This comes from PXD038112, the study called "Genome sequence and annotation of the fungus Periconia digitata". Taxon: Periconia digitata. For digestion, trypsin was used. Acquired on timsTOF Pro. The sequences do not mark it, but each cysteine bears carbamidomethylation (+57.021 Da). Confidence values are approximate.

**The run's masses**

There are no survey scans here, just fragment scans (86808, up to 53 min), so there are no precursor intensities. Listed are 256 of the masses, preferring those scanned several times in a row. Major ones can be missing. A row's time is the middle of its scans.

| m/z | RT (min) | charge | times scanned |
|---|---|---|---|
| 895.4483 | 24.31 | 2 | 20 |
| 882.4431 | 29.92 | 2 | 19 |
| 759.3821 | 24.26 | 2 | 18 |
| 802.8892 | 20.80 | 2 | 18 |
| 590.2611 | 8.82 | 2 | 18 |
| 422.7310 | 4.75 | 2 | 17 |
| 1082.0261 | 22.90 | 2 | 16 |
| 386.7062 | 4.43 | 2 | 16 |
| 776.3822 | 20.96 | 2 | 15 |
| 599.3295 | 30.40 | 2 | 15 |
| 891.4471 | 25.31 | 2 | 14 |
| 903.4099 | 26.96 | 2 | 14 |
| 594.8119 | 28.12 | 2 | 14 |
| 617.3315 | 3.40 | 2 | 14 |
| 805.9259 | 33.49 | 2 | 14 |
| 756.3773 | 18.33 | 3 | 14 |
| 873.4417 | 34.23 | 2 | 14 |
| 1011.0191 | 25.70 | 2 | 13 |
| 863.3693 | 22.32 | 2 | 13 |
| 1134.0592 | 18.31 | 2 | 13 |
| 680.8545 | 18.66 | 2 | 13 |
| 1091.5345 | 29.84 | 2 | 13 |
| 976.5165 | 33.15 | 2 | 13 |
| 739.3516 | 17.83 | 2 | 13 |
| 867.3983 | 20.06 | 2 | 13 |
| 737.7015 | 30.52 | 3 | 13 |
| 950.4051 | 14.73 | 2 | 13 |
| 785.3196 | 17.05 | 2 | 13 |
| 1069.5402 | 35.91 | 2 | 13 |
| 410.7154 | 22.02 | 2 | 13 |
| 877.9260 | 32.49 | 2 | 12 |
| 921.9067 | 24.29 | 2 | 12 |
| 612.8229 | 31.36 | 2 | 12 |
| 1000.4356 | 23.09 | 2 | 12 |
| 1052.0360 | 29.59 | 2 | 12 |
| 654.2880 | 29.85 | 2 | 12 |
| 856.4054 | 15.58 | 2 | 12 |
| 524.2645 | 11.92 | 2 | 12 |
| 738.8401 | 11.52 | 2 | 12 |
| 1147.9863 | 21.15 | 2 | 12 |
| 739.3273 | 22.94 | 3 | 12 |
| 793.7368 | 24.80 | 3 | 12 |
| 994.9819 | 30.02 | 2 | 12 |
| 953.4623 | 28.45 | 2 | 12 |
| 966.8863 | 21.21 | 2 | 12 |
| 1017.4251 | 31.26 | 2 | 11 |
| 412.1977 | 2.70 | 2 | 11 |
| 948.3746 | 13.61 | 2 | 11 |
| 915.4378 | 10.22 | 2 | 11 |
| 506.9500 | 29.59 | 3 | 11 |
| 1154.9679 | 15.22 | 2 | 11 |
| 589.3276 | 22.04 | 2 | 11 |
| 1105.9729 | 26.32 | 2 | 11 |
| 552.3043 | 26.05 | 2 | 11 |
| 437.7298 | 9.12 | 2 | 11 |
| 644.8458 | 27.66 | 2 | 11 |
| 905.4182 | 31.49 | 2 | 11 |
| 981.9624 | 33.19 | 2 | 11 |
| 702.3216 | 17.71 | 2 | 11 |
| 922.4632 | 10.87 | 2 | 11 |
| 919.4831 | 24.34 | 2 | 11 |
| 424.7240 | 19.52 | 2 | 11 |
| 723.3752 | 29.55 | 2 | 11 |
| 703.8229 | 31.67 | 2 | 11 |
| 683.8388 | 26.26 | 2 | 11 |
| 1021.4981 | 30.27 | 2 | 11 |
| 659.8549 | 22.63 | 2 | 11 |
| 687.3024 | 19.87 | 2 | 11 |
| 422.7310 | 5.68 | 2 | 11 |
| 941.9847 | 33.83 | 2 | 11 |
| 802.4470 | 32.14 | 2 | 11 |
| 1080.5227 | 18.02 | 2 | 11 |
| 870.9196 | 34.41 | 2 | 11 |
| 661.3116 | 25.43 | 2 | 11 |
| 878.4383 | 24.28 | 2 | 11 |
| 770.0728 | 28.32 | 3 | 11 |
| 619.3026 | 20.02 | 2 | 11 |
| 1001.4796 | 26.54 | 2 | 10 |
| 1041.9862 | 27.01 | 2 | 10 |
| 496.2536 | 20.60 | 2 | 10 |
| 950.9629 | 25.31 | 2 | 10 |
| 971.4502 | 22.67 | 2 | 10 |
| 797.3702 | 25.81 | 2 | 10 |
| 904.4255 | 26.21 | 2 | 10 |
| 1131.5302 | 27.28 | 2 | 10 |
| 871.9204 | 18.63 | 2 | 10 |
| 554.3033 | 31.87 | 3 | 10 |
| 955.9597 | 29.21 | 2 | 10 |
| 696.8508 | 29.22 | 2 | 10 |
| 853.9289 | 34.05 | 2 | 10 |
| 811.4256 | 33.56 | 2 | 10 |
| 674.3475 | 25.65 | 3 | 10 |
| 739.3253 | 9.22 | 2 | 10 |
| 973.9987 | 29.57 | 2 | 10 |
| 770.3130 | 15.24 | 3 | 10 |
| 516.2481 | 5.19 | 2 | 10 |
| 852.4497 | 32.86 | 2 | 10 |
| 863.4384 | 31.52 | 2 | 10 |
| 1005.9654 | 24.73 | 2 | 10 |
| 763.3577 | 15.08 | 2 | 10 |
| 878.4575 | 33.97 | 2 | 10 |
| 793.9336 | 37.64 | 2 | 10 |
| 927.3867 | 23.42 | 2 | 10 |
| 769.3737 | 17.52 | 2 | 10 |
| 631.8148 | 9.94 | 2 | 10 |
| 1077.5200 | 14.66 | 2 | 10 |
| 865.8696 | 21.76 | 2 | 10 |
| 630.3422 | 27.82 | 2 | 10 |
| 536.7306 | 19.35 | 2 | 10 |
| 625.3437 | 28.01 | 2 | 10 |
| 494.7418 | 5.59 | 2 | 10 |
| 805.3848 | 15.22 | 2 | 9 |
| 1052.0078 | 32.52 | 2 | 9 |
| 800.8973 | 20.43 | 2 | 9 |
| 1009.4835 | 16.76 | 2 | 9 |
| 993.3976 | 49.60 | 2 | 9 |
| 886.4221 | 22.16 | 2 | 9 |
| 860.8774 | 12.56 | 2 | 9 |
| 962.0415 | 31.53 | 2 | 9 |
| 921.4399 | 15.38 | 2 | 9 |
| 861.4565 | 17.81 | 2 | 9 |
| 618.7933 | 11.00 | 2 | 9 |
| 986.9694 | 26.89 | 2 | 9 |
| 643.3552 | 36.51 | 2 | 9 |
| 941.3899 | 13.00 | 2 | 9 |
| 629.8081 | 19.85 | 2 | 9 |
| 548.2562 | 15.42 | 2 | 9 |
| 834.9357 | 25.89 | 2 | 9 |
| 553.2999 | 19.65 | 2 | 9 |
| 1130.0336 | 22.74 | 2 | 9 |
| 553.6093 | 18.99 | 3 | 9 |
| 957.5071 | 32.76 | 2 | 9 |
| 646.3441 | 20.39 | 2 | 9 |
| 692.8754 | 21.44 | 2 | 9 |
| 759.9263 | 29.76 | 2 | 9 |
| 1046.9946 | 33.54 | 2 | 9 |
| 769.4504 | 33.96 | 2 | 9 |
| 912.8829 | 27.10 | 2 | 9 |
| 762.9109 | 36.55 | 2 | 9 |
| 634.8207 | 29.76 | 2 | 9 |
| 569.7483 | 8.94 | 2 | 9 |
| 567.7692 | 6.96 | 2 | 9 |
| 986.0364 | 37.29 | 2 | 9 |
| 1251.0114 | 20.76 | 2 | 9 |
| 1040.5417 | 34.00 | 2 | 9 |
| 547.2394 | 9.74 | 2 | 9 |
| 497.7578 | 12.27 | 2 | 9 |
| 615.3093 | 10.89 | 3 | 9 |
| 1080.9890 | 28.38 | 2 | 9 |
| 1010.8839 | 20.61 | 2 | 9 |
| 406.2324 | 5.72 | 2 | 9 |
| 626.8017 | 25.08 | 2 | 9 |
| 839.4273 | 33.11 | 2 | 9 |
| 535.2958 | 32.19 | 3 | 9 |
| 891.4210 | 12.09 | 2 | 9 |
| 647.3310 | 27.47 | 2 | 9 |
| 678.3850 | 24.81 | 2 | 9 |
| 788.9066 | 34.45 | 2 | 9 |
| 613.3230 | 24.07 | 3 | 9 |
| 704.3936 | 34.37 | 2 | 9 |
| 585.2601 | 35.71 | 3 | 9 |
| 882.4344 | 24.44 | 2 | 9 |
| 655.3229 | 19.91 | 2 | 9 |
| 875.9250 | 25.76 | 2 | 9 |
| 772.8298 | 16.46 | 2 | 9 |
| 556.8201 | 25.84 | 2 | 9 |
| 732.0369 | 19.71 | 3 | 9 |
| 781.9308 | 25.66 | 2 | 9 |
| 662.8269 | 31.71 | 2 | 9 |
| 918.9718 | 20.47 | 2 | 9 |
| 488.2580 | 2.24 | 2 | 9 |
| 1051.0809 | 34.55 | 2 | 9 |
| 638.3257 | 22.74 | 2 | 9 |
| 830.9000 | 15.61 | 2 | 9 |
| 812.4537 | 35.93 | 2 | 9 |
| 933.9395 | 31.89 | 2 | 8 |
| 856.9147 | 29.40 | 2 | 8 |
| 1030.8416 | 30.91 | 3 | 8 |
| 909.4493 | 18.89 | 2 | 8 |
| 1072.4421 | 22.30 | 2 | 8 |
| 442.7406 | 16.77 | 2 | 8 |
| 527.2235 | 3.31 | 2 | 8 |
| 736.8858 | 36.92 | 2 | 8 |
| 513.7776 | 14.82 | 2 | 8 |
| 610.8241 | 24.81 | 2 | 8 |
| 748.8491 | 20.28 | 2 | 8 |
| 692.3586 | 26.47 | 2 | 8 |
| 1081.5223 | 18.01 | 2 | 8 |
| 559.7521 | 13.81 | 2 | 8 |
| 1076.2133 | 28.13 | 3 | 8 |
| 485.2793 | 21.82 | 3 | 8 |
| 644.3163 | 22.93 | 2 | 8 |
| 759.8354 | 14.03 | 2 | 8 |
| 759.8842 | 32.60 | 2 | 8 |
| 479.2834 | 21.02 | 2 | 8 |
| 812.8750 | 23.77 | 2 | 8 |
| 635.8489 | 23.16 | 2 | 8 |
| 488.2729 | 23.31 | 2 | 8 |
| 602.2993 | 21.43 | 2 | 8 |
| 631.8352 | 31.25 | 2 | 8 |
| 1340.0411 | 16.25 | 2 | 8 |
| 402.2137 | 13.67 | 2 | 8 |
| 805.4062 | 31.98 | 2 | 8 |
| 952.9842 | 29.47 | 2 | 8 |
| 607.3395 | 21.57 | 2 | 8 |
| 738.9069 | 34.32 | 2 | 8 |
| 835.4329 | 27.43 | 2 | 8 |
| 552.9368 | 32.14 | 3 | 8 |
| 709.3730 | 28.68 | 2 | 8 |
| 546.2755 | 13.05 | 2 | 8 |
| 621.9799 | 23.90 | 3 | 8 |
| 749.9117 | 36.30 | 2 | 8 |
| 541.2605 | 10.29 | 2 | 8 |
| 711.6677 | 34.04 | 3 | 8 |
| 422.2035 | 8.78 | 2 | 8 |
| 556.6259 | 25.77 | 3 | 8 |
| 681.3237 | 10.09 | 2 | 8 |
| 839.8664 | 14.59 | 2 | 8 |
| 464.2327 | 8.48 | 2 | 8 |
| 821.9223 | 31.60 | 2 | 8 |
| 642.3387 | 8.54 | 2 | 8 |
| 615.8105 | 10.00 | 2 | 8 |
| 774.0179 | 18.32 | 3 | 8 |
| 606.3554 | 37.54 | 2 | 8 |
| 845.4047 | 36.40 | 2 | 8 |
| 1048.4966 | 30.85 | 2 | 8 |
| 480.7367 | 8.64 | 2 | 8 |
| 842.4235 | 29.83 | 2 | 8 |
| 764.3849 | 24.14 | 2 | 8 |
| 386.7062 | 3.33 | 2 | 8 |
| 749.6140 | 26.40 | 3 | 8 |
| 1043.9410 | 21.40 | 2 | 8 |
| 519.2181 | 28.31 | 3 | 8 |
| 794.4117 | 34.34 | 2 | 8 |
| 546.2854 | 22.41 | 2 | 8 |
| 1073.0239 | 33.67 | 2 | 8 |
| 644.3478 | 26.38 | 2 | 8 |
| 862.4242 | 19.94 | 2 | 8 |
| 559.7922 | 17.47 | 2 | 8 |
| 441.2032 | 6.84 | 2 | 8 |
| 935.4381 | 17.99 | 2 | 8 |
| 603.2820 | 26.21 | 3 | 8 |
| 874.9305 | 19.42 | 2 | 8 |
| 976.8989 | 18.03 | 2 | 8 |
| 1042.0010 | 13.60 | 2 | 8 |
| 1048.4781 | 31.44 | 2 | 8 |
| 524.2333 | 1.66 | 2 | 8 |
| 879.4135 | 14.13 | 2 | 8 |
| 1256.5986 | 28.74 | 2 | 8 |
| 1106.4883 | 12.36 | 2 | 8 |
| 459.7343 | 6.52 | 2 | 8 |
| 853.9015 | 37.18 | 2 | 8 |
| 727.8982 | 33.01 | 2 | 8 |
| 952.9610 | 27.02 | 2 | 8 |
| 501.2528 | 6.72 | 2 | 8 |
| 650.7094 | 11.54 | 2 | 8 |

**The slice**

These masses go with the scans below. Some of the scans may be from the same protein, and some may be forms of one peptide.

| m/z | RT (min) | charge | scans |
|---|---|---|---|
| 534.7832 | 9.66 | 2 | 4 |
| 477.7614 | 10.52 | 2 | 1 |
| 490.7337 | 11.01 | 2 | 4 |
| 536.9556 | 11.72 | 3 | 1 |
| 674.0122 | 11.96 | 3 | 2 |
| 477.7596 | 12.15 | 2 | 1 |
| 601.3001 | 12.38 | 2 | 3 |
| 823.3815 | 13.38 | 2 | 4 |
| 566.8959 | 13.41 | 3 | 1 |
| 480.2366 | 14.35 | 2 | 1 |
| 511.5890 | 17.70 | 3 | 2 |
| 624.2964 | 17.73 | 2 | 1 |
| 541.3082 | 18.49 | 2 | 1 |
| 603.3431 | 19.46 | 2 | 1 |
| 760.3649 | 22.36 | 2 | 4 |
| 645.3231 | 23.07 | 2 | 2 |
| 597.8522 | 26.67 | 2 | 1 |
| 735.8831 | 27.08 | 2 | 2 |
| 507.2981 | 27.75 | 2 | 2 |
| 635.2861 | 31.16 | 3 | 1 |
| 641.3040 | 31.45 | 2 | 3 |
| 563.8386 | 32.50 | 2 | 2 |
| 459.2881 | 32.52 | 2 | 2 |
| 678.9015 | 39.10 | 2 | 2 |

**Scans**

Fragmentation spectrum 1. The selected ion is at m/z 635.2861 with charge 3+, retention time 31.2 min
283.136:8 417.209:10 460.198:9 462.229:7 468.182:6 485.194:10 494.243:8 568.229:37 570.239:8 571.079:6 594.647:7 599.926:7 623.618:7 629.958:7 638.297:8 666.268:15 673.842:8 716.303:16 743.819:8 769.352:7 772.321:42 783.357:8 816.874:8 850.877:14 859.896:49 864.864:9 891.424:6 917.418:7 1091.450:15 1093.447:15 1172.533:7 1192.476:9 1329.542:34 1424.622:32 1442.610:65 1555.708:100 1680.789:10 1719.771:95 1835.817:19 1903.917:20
Fragment annotation: 568.229 y4, 772.321 y6, 460.198 y7^2, 1091.450 y9, 1192.476 y10, 1329.542 y11, 1442.610 y12, 1555.708 y13, 859.896 y14^2, 462.229 b4, 1424.622 y12-18, 769.352 y13-18^2, 850.877 y14-18^2, 1172.533 b11-17
Peptide candidates:
#1 ANYIIHTGDFGFYDDR [0.99]

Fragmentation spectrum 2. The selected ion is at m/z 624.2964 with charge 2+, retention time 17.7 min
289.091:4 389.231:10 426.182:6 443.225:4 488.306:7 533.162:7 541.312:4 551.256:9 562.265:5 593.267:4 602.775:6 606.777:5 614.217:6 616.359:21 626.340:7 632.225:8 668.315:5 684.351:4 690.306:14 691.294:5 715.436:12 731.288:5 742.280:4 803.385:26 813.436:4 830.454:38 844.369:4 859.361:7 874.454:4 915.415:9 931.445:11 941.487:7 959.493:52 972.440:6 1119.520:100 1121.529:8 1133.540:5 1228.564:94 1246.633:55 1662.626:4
Fragment annotation: 389.231 y3, 488.306 y4, 616.359 y5, 715.436 y6, 830.454 y7, 959.493 y8, 1119.520 y9, 289.091 b3, 533.162 b5, 632.225 b6, 859.361 b8, 972.440 b9, 813.436 y7-17, 941.487 y8-18, 551.256 y9-18^2, 614.217 b6-18, 742.280 b7-18
Peptide candidates:
#1 GACEDVQVLEK [0.99]

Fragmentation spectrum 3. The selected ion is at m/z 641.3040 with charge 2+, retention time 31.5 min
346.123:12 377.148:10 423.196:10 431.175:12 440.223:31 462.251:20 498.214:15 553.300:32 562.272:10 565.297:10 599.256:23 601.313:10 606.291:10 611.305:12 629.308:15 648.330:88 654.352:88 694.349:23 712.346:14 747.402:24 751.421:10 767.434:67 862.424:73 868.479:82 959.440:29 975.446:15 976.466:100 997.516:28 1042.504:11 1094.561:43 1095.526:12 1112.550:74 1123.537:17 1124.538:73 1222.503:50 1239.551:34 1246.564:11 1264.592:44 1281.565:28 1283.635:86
Fragment annotation: 462.251 y4, 648.330 y5, 747.402 y6, 862.424 y7, 976.466 y8, 1123.537 y9, 562.272 y9^2, 423.196 y7-17^2, 959.440 y8-17
Peptide candidates:
#1 ASFNDVWDTVK [0.99]

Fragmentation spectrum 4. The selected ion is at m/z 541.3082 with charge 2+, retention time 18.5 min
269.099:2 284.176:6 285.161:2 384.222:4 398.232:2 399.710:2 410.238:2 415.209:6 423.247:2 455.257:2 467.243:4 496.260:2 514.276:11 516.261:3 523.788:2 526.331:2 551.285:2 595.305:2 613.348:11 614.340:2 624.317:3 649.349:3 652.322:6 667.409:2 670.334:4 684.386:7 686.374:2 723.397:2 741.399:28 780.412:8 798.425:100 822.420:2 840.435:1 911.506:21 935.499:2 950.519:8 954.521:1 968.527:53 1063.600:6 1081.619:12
Fragment annotation: 284.176 y2, 415.209 y3, 514.276 y4, 613.348 y5, 684.386 y6, 741.399 y7, 798.425 y8, 399.710 y8^2, 911.506 y9, 968.527 y10, 398.232 b5, 667.409 b8, 935.499 b10, 467.243 VVMH internal
Peptide candidates:
#1 LGLGGAVVMHK [0.99]

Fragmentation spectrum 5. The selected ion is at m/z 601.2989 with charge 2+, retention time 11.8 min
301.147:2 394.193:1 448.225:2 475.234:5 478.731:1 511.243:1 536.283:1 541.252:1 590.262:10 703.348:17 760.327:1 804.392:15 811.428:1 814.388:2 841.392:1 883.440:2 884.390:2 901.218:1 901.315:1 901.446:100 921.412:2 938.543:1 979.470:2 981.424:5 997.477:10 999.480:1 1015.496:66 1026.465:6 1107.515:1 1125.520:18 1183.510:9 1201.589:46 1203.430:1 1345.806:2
Fragment annotation: 475.234 y3, 590.262 y4, 703.348 y5, 804.392 y6, 901.446 y7, 1015.496 y8, 301.147 b3, 394.193 y6-17^2, 883.440 y7-18, 997.477 y8-18, 1201.589 parent
Peptide candidates:
#1 SVNPTLDHYR [0.99]

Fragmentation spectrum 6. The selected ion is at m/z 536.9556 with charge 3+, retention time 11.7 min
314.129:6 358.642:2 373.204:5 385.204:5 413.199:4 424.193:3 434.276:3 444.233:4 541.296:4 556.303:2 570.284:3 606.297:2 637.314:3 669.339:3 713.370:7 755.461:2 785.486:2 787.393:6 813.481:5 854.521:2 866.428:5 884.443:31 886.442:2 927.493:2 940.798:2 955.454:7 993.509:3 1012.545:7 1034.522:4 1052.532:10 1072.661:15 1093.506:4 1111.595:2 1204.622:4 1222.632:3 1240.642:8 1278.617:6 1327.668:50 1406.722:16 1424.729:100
Fragment annotation: 373.204 y3, 444.233 y4, 787.393 y8, 884.443 y9, 1012.545 y10, 1111.595 y11, 556.303 y11^2, 1240.642 y12, 1327.668 y13, 1424.729 y14, 993.509 b10, 866.428 y9-18, 1222.632 y12-18, 1406.722 y14-18, 314.129 PSE internal, 413.199 PSEV internal, 541.296 PSEVK internal
Peptide candidates:
#1 AIPSEVKPNGTAAPEK [0.99]

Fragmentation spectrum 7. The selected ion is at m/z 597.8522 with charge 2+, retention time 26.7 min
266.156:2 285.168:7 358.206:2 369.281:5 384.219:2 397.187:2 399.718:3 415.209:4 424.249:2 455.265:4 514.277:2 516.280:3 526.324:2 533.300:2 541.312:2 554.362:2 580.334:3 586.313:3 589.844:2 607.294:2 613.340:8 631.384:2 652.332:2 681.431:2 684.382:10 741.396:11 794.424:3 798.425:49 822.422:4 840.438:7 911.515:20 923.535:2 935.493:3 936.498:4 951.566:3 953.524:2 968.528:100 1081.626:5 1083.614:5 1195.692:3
Relative to scan 4, this peptide measures about 113.09 Da heavier. Recurring here: scan 4's y4, y5, y6, y7, y8, y8^2, y9 and y10.
Fragment annotation: 415.209 y3, 514.277 y4, 613.340 y5, 684.382 y6, 741.396 y7, 798.425 y8, 399.718 y8^2, 911.515 y9, 968.528 y10, 1081.626 y11, 541.312 y11^2, 681.431 b8
Peptide candidates:
#1 LLGLGGAVVMHK [0.99]

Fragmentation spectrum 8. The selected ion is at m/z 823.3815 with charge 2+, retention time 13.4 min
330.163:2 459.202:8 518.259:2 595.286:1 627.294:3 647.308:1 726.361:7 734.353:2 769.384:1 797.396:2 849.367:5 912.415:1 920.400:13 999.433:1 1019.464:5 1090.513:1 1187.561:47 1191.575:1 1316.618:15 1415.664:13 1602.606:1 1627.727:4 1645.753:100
Fragment annotation: 518.259 y4, 647.308 y5, 734.353 y6, 849.367 y7, 920.400 y8, 1019.464 y9, 1090.513 y10, 1187.561 y11, 1316.618 y12, 1415.664 y13, 330.163 b3, 459.202 b4, 627.294 b6, 726.361 b7, 797.396 b8, 912.415 b9, 1645.753 parent
Peptide candidates:
#1 TEVEPAVADSESQQR [0.99]

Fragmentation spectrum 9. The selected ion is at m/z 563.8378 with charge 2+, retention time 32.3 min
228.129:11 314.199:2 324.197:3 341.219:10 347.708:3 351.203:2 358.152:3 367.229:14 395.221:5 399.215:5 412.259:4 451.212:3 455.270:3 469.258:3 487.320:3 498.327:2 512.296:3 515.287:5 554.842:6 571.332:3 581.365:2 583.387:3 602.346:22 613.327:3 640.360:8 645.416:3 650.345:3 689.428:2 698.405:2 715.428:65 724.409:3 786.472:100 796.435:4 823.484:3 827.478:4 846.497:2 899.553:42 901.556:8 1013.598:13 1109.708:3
Fragment annotation: 487.320 y4, 602.346 y5, 715.428 y6, 786.472 y7, 899.553 y8, 1013.598 y9, 341.219 b3, 412.259 b4, 640.360 b6, 698.405 y6-17, 324.197 b3-17, 395.221 b4-17, 554.842 parent-18^2
Peptide candidates:
#1 LNLALDIVQK [0.99]

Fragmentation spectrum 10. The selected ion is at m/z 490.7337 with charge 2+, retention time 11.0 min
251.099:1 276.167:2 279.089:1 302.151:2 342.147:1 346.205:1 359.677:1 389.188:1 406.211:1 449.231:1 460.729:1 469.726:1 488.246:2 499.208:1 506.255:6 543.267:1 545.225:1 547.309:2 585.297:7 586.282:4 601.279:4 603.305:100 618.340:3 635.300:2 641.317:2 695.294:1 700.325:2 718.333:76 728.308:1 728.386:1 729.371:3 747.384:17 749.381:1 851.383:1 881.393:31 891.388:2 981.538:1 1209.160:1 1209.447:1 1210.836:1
Fragment annotation: 276.167 y2, 506.255 y4, 603.305 y5, 718.333 y6, 359.677 y6^2, 881.393 y7, 488.246 y4-18, 585.297 y5-18, 586.282 y5-17, 700.325 y6-18
Peptide candidates:
#1 VYDPTETR [0.99]

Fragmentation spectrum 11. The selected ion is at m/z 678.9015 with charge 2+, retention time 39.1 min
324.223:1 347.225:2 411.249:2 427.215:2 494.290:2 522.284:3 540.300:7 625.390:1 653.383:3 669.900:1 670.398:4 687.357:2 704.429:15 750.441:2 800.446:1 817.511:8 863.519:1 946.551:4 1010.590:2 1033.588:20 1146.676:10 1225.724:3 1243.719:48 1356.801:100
Fragment annotation: 347.225 y3, 494.290 y4, 704.429 y6, 817.511 y7, 946.551 y8, 1033.588 y9, 1146.676 y10, 1243.719 y11, 324.223 b3, 540.300 b5, 653.383 b6, 750.441 b7, 863.519 b8, 1010.590 b9, 1225.724 y11-18, 522.284 b5-18, 625.390 a6, 669.900 parent-18^2, 670.398 parent-17^2, 1356.801 parent, 427.215 PLSE internal
Peptide candidates:
#1 LPLSELPLFLSK [0.99]

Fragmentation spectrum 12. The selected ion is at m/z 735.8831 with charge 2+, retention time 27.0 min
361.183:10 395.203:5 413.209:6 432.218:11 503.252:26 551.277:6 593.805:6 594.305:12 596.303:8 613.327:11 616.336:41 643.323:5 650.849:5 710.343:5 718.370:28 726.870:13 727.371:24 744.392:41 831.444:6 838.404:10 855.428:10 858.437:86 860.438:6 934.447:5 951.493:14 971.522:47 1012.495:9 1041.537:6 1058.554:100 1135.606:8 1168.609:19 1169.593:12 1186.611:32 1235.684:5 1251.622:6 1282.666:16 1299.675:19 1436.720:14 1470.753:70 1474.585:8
Fragment annotation: 361.183 y3, 432.218 y4, 503.252 y5, 616.336 y6, 744.392 y7, 858.437 y8, 971.522 y9, 1058.554 y10, 1186.611 y11, 593.805 y11^2, 413.209 b4, 613.327 b6, 727.371 b7, 855.428 b8, 1041.537 y10-17, 1168.609 y11-18, 1169.593 y11-17, 1282.666 y12-17, 395.203 b4-18, 596.303 b6-17, 710.343 b7-17, 838.404 b8-17, 951.493 b9-17, 726.870 parent-18^2, 1470.753 parent
Peptide candidates:
#1 GNLQSLNQLAADAR [0.99]

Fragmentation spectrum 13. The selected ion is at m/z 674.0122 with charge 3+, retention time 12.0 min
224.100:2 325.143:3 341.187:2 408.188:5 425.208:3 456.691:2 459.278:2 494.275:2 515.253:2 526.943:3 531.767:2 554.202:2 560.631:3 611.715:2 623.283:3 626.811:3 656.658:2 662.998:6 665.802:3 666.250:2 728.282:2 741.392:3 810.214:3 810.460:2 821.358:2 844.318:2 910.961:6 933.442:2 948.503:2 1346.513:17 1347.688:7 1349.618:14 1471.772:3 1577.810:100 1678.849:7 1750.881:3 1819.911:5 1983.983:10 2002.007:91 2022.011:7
Fragment annotation: 810.460 y7, 1577.810 y14, 1678.849 y15, 910.961 y17^2, 425.208 b5-18
Peptide candidates:
#1 QAAATPPVSQQMKPNQPAR [0.60]

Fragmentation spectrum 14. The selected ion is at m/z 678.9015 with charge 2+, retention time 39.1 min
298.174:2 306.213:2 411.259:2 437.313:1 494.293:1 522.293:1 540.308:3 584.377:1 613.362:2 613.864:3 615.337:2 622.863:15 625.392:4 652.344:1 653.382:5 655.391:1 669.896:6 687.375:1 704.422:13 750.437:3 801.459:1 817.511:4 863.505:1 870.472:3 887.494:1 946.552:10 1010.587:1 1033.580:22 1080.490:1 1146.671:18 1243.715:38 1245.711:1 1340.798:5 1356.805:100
Same precursor as scan 11 and at about the same time. The peaks in common include scan 11's b9, y4, y6, y7, y8, y9, y10 and y11.
Fragment annotation: 494.293 y4, 704.422 y6, 817.511 y7, 946.552 y8, 1033.580 y9, 1146.671 y10, 1243.715 y11, 411.259 b4, 540.308 b5, 653.382 b6, 750.437 b7, 863.505 b8, 1010.587 b9, 613.362 y11-18^2, 613.864 y11-17^2, 306.213 b3-18, 522.293 b5-18, 669.896 parent-18^2, 1356.805 parent, 298.174 PLS internal
Peptide candidates:
#1 LPLSELPLFLSK [0.99]

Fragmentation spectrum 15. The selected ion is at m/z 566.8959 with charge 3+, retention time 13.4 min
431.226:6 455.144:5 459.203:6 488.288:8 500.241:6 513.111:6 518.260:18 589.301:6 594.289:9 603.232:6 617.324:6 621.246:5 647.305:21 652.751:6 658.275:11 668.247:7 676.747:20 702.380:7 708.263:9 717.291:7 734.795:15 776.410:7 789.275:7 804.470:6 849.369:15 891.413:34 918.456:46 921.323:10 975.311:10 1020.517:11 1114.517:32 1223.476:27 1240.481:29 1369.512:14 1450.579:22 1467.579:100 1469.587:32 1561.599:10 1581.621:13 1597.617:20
Fragment annotation: -
Peptide candidates: unidentified

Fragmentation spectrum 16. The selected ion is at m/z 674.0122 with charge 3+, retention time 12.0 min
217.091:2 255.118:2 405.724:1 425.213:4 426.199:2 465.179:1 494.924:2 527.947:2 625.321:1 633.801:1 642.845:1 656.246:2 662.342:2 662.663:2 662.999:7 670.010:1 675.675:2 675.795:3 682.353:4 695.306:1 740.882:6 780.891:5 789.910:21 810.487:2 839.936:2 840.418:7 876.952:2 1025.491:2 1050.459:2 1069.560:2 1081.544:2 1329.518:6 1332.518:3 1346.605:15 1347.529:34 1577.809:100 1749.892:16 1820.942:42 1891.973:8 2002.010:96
Fragment annotation: 682.353 y6, 405.724 y7^2, 1069.560 y9, 740.882 y13^2, 1577.809 y14, 839.936 y15^2, 1749.892 y16, 1820.942 y17, 1891.973 y18, 780.891 y14-17^2, 425.213 b5-18, 426.199 b5-17
Peptide candidates:
#1 QAAATPPVSQQMKPNQPAR [0.90]

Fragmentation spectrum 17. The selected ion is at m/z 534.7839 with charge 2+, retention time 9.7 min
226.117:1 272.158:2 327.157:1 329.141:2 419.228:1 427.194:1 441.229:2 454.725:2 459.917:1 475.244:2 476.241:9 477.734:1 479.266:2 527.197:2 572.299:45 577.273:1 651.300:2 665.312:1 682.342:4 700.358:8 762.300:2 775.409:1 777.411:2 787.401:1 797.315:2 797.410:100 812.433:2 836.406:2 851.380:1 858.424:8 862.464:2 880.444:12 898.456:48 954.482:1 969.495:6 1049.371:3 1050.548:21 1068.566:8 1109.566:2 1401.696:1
Fragment annotation: 475.244 y5, 572.299 y6, 700.358 y7, 797.410 y8, 898.456 y9, 969.495 y10, 272.158 b3, 682.342 y7-18, 880.444 y9-18, 476.241 y10-18^2, 775.409 b9-18, 1068.566 parent, 226.117 PQ internal, 329.141 GAAE internal
Peptide candidates:
#1 VATPQPGAAEK [0.99]

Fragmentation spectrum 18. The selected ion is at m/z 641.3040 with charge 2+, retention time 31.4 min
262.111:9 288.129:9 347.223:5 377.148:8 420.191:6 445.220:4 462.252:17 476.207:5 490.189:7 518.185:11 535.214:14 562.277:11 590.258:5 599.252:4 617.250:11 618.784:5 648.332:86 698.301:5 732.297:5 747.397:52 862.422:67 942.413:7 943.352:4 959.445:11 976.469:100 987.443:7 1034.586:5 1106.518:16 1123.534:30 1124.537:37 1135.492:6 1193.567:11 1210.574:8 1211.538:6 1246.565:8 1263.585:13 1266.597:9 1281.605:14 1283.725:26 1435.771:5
Same precursor as scan 3 and at about the same time. The peaks in common include scan 3's y4, y5, y6, y7, y8, y9 and y9^2.
Fragment annotation: 347.223 y3, 462.252 y4, 648.332 y5, 747.397 y6, 862.422 y7, 976.469 y8, 1123.534 y9, 562.277 y9^2, 1210.574 y10, 420.191 b4, 535.214 b5, 1135.492 b10, 445.220 y4-17, 959.445 y8-17, 1106.518 y9-17, 1193.567 y10-17, 288.129 b3-18, 518.185 b5-17, 617.250 b6-17, 1281.605 parent, 1124.537 y9 isotope
Peptide candidates:
#1 ASFNDVWDTVK [0.99]

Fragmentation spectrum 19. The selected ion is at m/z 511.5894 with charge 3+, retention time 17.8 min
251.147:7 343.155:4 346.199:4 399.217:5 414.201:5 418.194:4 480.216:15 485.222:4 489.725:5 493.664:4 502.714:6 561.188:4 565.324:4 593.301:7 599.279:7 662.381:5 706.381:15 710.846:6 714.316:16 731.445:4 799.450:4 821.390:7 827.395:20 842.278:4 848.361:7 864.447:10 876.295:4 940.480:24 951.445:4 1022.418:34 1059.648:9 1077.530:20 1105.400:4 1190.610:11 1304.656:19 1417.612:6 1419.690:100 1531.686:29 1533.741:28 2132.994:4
Fragment annotation: 399.217 y3, 599.279 y5, 714.316 y6, 827.395 y7, 414.201 y7^2, 940.480 y8, 1077.530 y9, 1190.610 y10, 1304.656 y11, 1419.690 y12, 343.155 b3, 593.301 b5, 706.381 b6, 251.147 LH internal, 480.216 DNLH internal
Peptide candidates:
#1 IDNLHIIDEAHSR [0.99]

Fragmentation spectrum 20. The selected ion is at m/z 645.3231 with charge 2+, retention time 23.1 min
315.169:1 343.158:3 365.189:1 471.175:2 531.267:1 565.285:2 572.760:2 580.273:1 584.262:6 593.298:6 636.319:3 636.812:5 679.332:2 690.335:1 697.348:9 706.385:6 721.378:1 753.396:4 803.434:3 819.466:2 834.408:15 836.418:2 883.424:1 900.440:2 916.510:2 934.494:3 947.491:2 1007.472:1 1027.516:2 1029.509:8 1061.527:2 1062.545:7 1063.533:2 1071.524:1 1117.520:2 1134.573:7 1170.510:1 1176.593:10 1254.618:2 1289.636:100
Relative to scan 19, the neutral mass is about 243.11 Da lighter. Recurring here: that scan's b3, b5 and b6. Shifted by that mass: that scan's y9 to 834.408 (y7 here), y10 to 947.491 (y8 here), y11 to 1061.527 (y9 here).
Fragment annotation: 471.175 y4, 584.262 y5, 697.348 y6, 834.408 y7, 947.491 y8, 1061.527 y9, 531.267 y9^2, 343.158 b3, 593.298 b5, 706.385 b6, 819.466 b7, 934.494 b8, 1063.533 b9, 1134.573 b10, 679.332 y6-18, 580.273 y10-17^2, 315.169 a3, 636.319 parent-18^2, 636.812 parent-17^2, 1289.636 parent, 365.189 NLH internal
Peptide candidates:
#1 IDNLHIIDEAH [0.99]

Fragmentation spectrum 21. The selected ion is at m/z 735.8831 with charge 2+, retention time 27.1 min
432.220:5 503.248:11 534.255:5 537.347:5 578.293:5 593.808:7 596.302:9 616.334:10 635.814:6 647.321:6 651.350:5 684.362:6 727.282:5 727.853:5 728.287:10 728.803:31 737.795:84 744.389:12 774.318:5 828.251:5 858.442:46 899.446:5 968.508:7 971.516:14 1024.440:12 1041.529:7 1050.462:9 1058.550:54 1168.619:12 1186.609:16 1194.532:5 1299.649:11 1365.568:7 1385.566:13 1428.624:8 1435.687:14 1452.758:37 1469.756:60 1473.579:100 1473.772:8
The same precursor as scan 12 and at about the same time. The peaks in common include that scan's y5, y6, y7, y8, y9, y10, y11 and y11^2.
Fragment annotation: 432.220 y4, 503.248 y5, 616.334 y6, 744.389 y7, 858.442 y8, 971.516 y9, 1058.550 y10, 1186.609 y11, 593.808 y11^2, 968.508 b9, 1041.529 y10-17, 1168.619 y11-18, 596.302 b6-17
Peptide candidates:
#1 GNLQSLNQLAADAR [0.99]

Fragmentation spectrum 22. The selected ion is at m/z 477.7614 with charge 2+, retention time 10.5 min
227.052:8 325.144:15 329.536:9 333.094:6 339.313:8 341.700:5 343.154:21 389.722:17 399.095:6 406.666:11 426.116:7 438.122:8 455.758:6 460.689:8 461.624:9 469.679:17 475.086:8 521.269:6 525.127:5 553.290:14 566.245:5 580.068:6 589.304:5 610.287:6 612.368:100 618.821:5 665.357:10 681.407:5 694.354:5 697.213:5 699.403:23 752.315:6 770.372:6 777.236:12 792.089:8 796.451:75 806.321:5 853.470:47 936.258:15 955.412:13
Fragment annotation: 612.368 y6, 699.403 y7, 796.451 y8, 853.470 y9, 389.722 y8-18^2, 521.269 b6-18
Peptide candidates:
#1 TGPSPVATPK [0.90]

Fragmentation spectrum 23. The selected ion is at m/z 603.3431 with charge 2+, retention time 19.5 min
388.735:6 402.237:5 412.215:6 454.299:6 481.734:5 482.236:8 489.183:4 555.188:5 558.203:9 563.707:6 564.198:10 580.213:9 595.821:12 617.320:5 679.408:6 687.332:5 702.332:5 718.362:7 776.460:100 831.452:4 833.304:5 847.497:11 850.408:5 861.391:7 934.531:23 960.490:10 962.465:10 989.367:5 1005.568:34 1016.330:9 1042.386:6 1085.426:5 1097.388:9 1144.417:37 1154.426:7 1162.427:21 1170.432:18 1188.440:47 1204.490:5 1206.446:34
Fragment annotation: 454.299 y4, 679.408 y6, 776.460 y7, 388.735 y7^2, 847.497 y8, 934.531 y9, 1005.568 y10, 412.215 b5-18
Peptide candidates:
#1 SIASAPPQPPIK [0.99]

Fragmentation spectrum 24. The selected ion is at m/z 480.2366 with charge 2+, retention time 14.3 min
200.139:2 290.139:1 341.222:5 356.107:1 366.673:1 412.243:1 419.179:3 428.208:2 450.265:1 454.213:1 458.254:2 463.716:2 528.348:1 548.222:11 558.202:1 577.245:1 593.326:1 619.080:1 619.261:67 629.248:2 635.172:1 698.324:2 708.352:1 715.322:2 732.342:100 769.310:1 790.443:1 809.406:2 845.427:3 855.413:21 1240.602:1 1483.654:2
Fragment annotation: 290.139 y2, 419.179 y3, 548.222 y4, 619.261 y5, 732.342 y6, 366.673 y6^2, 845.427 y7, 412.243 b4, 715.322 y6-17, 200.139 a2
Peptide candidates:
#1 NLLAEEDR [0.99]

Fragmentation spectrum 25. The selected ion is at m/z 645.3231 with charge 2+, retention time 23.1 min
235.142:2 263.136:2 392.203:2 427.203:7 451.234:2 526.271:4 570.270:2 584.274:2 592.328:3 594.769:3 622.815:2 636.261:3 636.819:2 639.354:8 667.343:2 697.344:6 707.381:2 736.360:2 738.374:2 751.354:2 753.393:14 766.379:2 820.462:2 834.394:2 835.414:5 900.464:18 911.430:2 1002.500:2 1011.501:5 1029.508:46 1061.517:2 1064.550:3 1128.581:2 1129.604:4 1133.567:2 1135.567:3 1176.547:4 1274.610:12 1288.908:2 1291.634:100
Same precursor as scan 20 and at about the same time. Shared peaks include that scan's y5, y6, y7 and y9.
Fragment annotation: 584.274 y5, 697.344 y6, 834.394 y7, 1061.517 y9, 1176.547 y10, 636.819 parent-17^2
Peptide candidates:
#1 IDNLHIIDEAH [0.75]

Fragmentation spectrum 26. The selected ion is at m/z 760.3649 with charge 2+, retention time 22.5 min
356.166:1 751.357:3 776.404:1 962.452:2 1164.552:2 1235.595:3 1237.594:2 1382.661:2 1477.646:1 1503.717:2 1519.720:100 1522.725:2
Fragment annotation: 776.404 y7, 962.452 y9, 1164.552 y11, 1235.595 y12, 1382.661 y13, 356.166 b3, 751.357 parent-18^2, 1519.720 parent
Peptide candidates:
#1 HFATTADMTAALNR [0.90]

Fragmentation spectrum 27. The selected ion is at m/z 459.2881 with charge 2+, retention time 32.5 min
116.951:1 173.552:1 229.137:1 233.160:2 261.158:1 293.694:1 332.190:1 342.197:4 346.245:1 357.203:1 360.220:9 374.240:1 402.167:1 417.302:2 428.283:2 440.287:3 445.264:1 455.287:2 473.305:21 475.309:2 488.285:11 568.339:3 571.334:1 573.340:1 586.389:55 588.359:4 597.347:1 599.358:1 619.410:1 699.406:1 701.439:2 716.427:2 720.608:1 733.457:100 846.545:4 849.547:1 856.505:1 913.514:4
Fragment annotation: 360.220 y3, 473.305 y4, 586.389 y5, 293.694 y5^2, 733.457 y6, 846.545 y7, 332.190 b3, 716.427 y6-17, 261.158 LF internal, 374.240 LFI internal, 440.287 IINV internal, 488.285 FIIN internal
Peptide candidates:
#1 ALFIINVK [0.99]

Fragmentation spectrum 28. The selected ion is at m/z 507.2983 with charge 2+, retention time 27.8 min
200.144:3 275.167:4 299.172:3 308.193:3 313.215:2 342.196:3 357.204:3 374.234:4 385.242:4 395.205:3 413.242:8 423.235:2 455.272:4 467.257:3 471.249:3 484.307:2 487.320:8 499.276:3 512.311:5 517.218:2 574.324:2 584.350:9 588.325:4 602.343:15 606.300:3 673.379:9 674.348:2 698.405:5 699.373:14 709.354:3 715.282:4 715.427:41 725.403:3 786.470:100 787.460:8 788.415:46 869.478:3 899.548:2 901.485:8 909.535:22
Relative to scan 9, the neutral mass is about 113.08 Da lighter. Recurring here: that scan's y4, y5, y6, y7 and y8. Moved by the same mass: that scan's b4 to 299.172 (b3 here).
Fragment annotation: 275.167 y2, 374.234 y3, 487.320 y4, 602.343 y5, 715.427 y6, 786.470 y7, 899.548 y8, 299.172 b3, 357.204 y3-17, 584.350 y5-18, 698.405 y6-17, 342.196 LDI internal
Peptide candidates:
#1 NLALDIVQK [0.99]

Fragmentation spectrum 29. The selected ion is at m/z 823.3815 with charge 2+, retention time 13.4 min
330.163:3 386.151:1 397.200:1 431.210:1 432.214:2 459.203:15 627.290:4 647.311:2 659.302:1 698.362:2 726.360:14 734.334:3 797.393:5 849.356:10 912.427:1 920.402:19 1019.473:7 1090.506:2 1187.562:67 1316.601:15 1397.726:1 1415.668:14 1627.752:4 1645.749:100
Same precursor as scan 8 and at about the same time. Recurring here: that scan's y5, y7, y8, y9, y10, y11, y12 and y13.
Fragment annotation: 647.311 y5, 734.334 y6, 849.356 y7, 920.402 y8, 1019.473 y9, 1090.506 y10, 1187.562 y11, 1316.601 y12, 1415.668 y13, 330.163 b3, 459.203 b4, 627.290 b6, 726.360 b7, 797.393 b8, 912.427 b9, 431.210 a4, 1645.749 parent
Peptide candidates:
#1 TEVEPAVADSESQQR [0.99]

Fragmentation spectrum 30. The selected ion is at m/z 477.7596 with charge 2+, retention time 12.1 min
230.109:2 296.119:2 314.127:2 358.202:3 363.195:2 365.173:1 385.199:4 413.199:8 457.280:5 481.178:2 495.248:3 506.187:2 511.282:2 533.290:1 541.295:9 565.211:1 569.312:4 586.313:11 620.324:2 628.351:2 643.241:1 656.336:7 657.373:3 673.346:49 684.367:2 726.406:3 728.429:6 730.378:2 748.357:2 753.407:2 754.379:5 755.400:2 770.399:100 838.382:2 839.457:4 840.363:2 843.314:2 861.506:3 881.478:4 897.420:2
Against scan 6, the neutral mass is about 654.34 Da lighter. Moved by the same mass: scan 6's y9 to 230.109 (y2 here), y10 to 358.202 (y3 here), y12 to 586.313 (y5 here), y14 to 770.399 (y7 here).
Fragment annotation: 230.109 y2, 358.202 y3, 457.280 y4, 586.313 y5, 673.346 y6, 770.399 y7, 656.336 y6-17, 413.199 PSEV internal, 541.295 PSEVK internal
Peptide candidates:
#1 AIPSEVKPN [0.98]

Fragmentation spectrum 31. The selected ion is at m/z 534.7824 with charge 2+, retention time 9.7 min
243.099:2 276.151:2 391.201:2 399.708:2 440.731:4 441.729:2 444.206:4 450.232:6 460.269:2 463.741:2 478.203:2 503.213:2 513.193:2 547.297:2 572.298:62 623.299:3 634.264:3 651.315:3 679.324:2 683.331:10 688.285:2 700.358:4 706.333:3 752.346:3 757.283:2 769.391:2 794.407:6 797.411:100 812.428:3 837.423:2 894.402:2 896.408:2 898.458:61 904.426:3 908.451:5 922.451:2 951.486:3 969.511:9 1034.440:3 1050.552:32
Same precursor as scan 17 and at about the same time. Recurring here: scan 17's y6, y7, y8, y9 and y10.
Fragment annotation: 276.151 y2, 572.298 y6, 700.358 y7, 797.411 y8, 898.458 y9, 969.511 y10, 922.451 b10, 683.331 y7-17, 440.731 y9-18^2, 951.486 y10-18
Peptide candidates:
#1 VATPQPGAAEK [0.99]

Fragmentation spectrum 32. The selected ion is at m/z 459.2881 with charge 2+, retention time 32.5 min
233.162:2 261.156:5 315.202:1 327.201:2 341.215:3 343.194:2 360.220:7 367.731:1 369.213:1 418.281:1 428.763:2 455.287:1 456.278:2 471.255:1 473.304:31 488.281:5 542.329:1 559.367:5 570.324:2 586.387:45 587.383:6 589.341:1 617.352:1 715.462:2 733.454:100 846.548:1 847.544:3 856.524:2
The same precursor as scan 27 and at about the same time. Shared peaks include that scan's y3, y4, y5 and y6.
Fragment annotation: 360.220 y3, 473.304 y4, 586.387 y5, 733.454 y6, 343.194 y3-17, 456.278 y4-17, 233.162 LF-28 internal, 261.156 LF internal, 327.201 INV internal, 341.215 IIN internal, 488.281 FIIN internal
Peptide candidates:
#1 ALFIINVK [0.99]

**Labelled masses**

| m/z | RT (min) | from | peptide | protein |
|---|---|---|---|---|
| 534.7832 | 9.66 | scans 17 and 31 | VATPQPGAAEK | DUF2433 domain-containing protein (A0A9W4XHE6) |
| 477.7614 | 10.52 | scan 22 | TGPSPVATPK | DUF2433 domain-containing protein (A0A9W4XHE6) |
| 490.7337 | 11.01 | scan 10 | VYDPTETR | DUF2433 domain-containing protein (A0A9W4XHE6) |
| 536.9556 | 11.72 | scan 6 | AIPSEVKPNGTAAPEK | DUF2433 domain-containing protein (A0A9W4XHE6) |
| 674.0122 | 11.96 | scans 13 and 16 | QAAATPPVSQQMKPNQPAR | DUF2433 domain-containing protein (A0A9W4XHE6) |
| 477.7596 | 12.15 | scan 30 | AIPSEVKPN | DUF2433 domain-containing protein (A0A9W4XHE6) |
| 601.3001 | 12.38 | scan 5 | SVNPTLDHYR | DUF2433 domain-containing protein (A0A9W4XHE6) |
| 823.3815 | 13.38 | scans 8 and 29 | TEVEPAVADSESQQR | DUF2433 domain-containing protein (A0A9W4XHE6) |
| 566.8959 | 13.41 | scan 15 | unknown | - |
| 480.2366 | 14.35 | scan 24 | NLLAEEDR | DUF2433 domain-containing protein (A0A9W4XHE6) |
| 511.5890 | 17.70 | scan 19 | IDNLHIIDEAHSR | DUF2433 domain-containing protein (A0A9W4XHE6) |
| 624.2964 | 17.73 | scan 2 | GACEDVQVLEK | DUF2433 domain-containing protein (A0A9W4XHE6) |
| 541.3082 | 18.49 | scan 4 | LGLGGAVVMHK | DUF2433 domain-containing protein (A0A9W4XHE6) |
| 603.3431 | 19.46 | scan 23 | SIASAPPQPPIK | DUF2433 domain-containing protein (A0A9W4XHE6) |
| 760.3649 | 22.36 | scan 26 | HFATTADMTAALNR | DUF2433 domain-containing protein (A0A9W4XHE6) |
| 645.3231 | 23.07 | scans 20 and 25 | IDNLHIIDEAH | DUF2433 domain-containing protein (A0A9W4XHE6) |
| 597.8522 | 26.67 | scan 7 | LLGLGGAVVMHK | DUF2433 domain-containing protein (A0A9W4XHE6) |
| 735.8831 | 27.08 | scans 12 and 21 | GNLQSLNQLAADAR | DUF2433 domain-containing protein (A0A9W4XHE6) |
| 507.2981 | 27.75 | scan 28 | NLALDIVQK | DUF2433 domain-containing protein (A0A9W4XHE6) |
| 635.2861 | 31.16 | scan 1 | ANYIIHTGDFGFYDDR | DUF2433 domain-containing protein (A0A9W4XHE6) |
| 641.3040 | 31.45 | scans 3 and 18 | ASFNDVWDTVK | DUF2433 domain-containing protein (A0A9W4XHE6) |
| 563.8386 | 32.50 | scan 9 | LNLALDIVQK | DUF2433 domain-containing protein (A0A9W4XHE6) |
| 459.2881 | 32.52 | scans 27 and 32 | ALFIINVK | DUF2433 domain-containing protein (A0A9W4XHE6) |
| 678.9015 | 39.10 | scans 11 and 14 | LPLSELPLFLSK | DUF2433 domain-containing protein (A0A9W4XHE6) |

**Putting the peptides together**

- Scans 1, 2, 3, 4, 5, 6, 7, 8, 9, 10, 11, 12, 14, 16, 17, 18, 19, 20, 21, 22, 23, 24, 26, 27, 28, 29, 30, 31 and 32: 23 peptides of DUF2433 domain-containing protein (PDIGIT_LOCUS5062, A0A9W4XHE6). These scans cover residues 58-87, 114-125, 133-144, 157-167, 175-187, 198-209, 244-251, 294-303, 311-336, 338-347, 461-489, 494-520, 537-544, 551-558 and 574-587 of its 709 residues. Scans 13 and 25 may belong here too.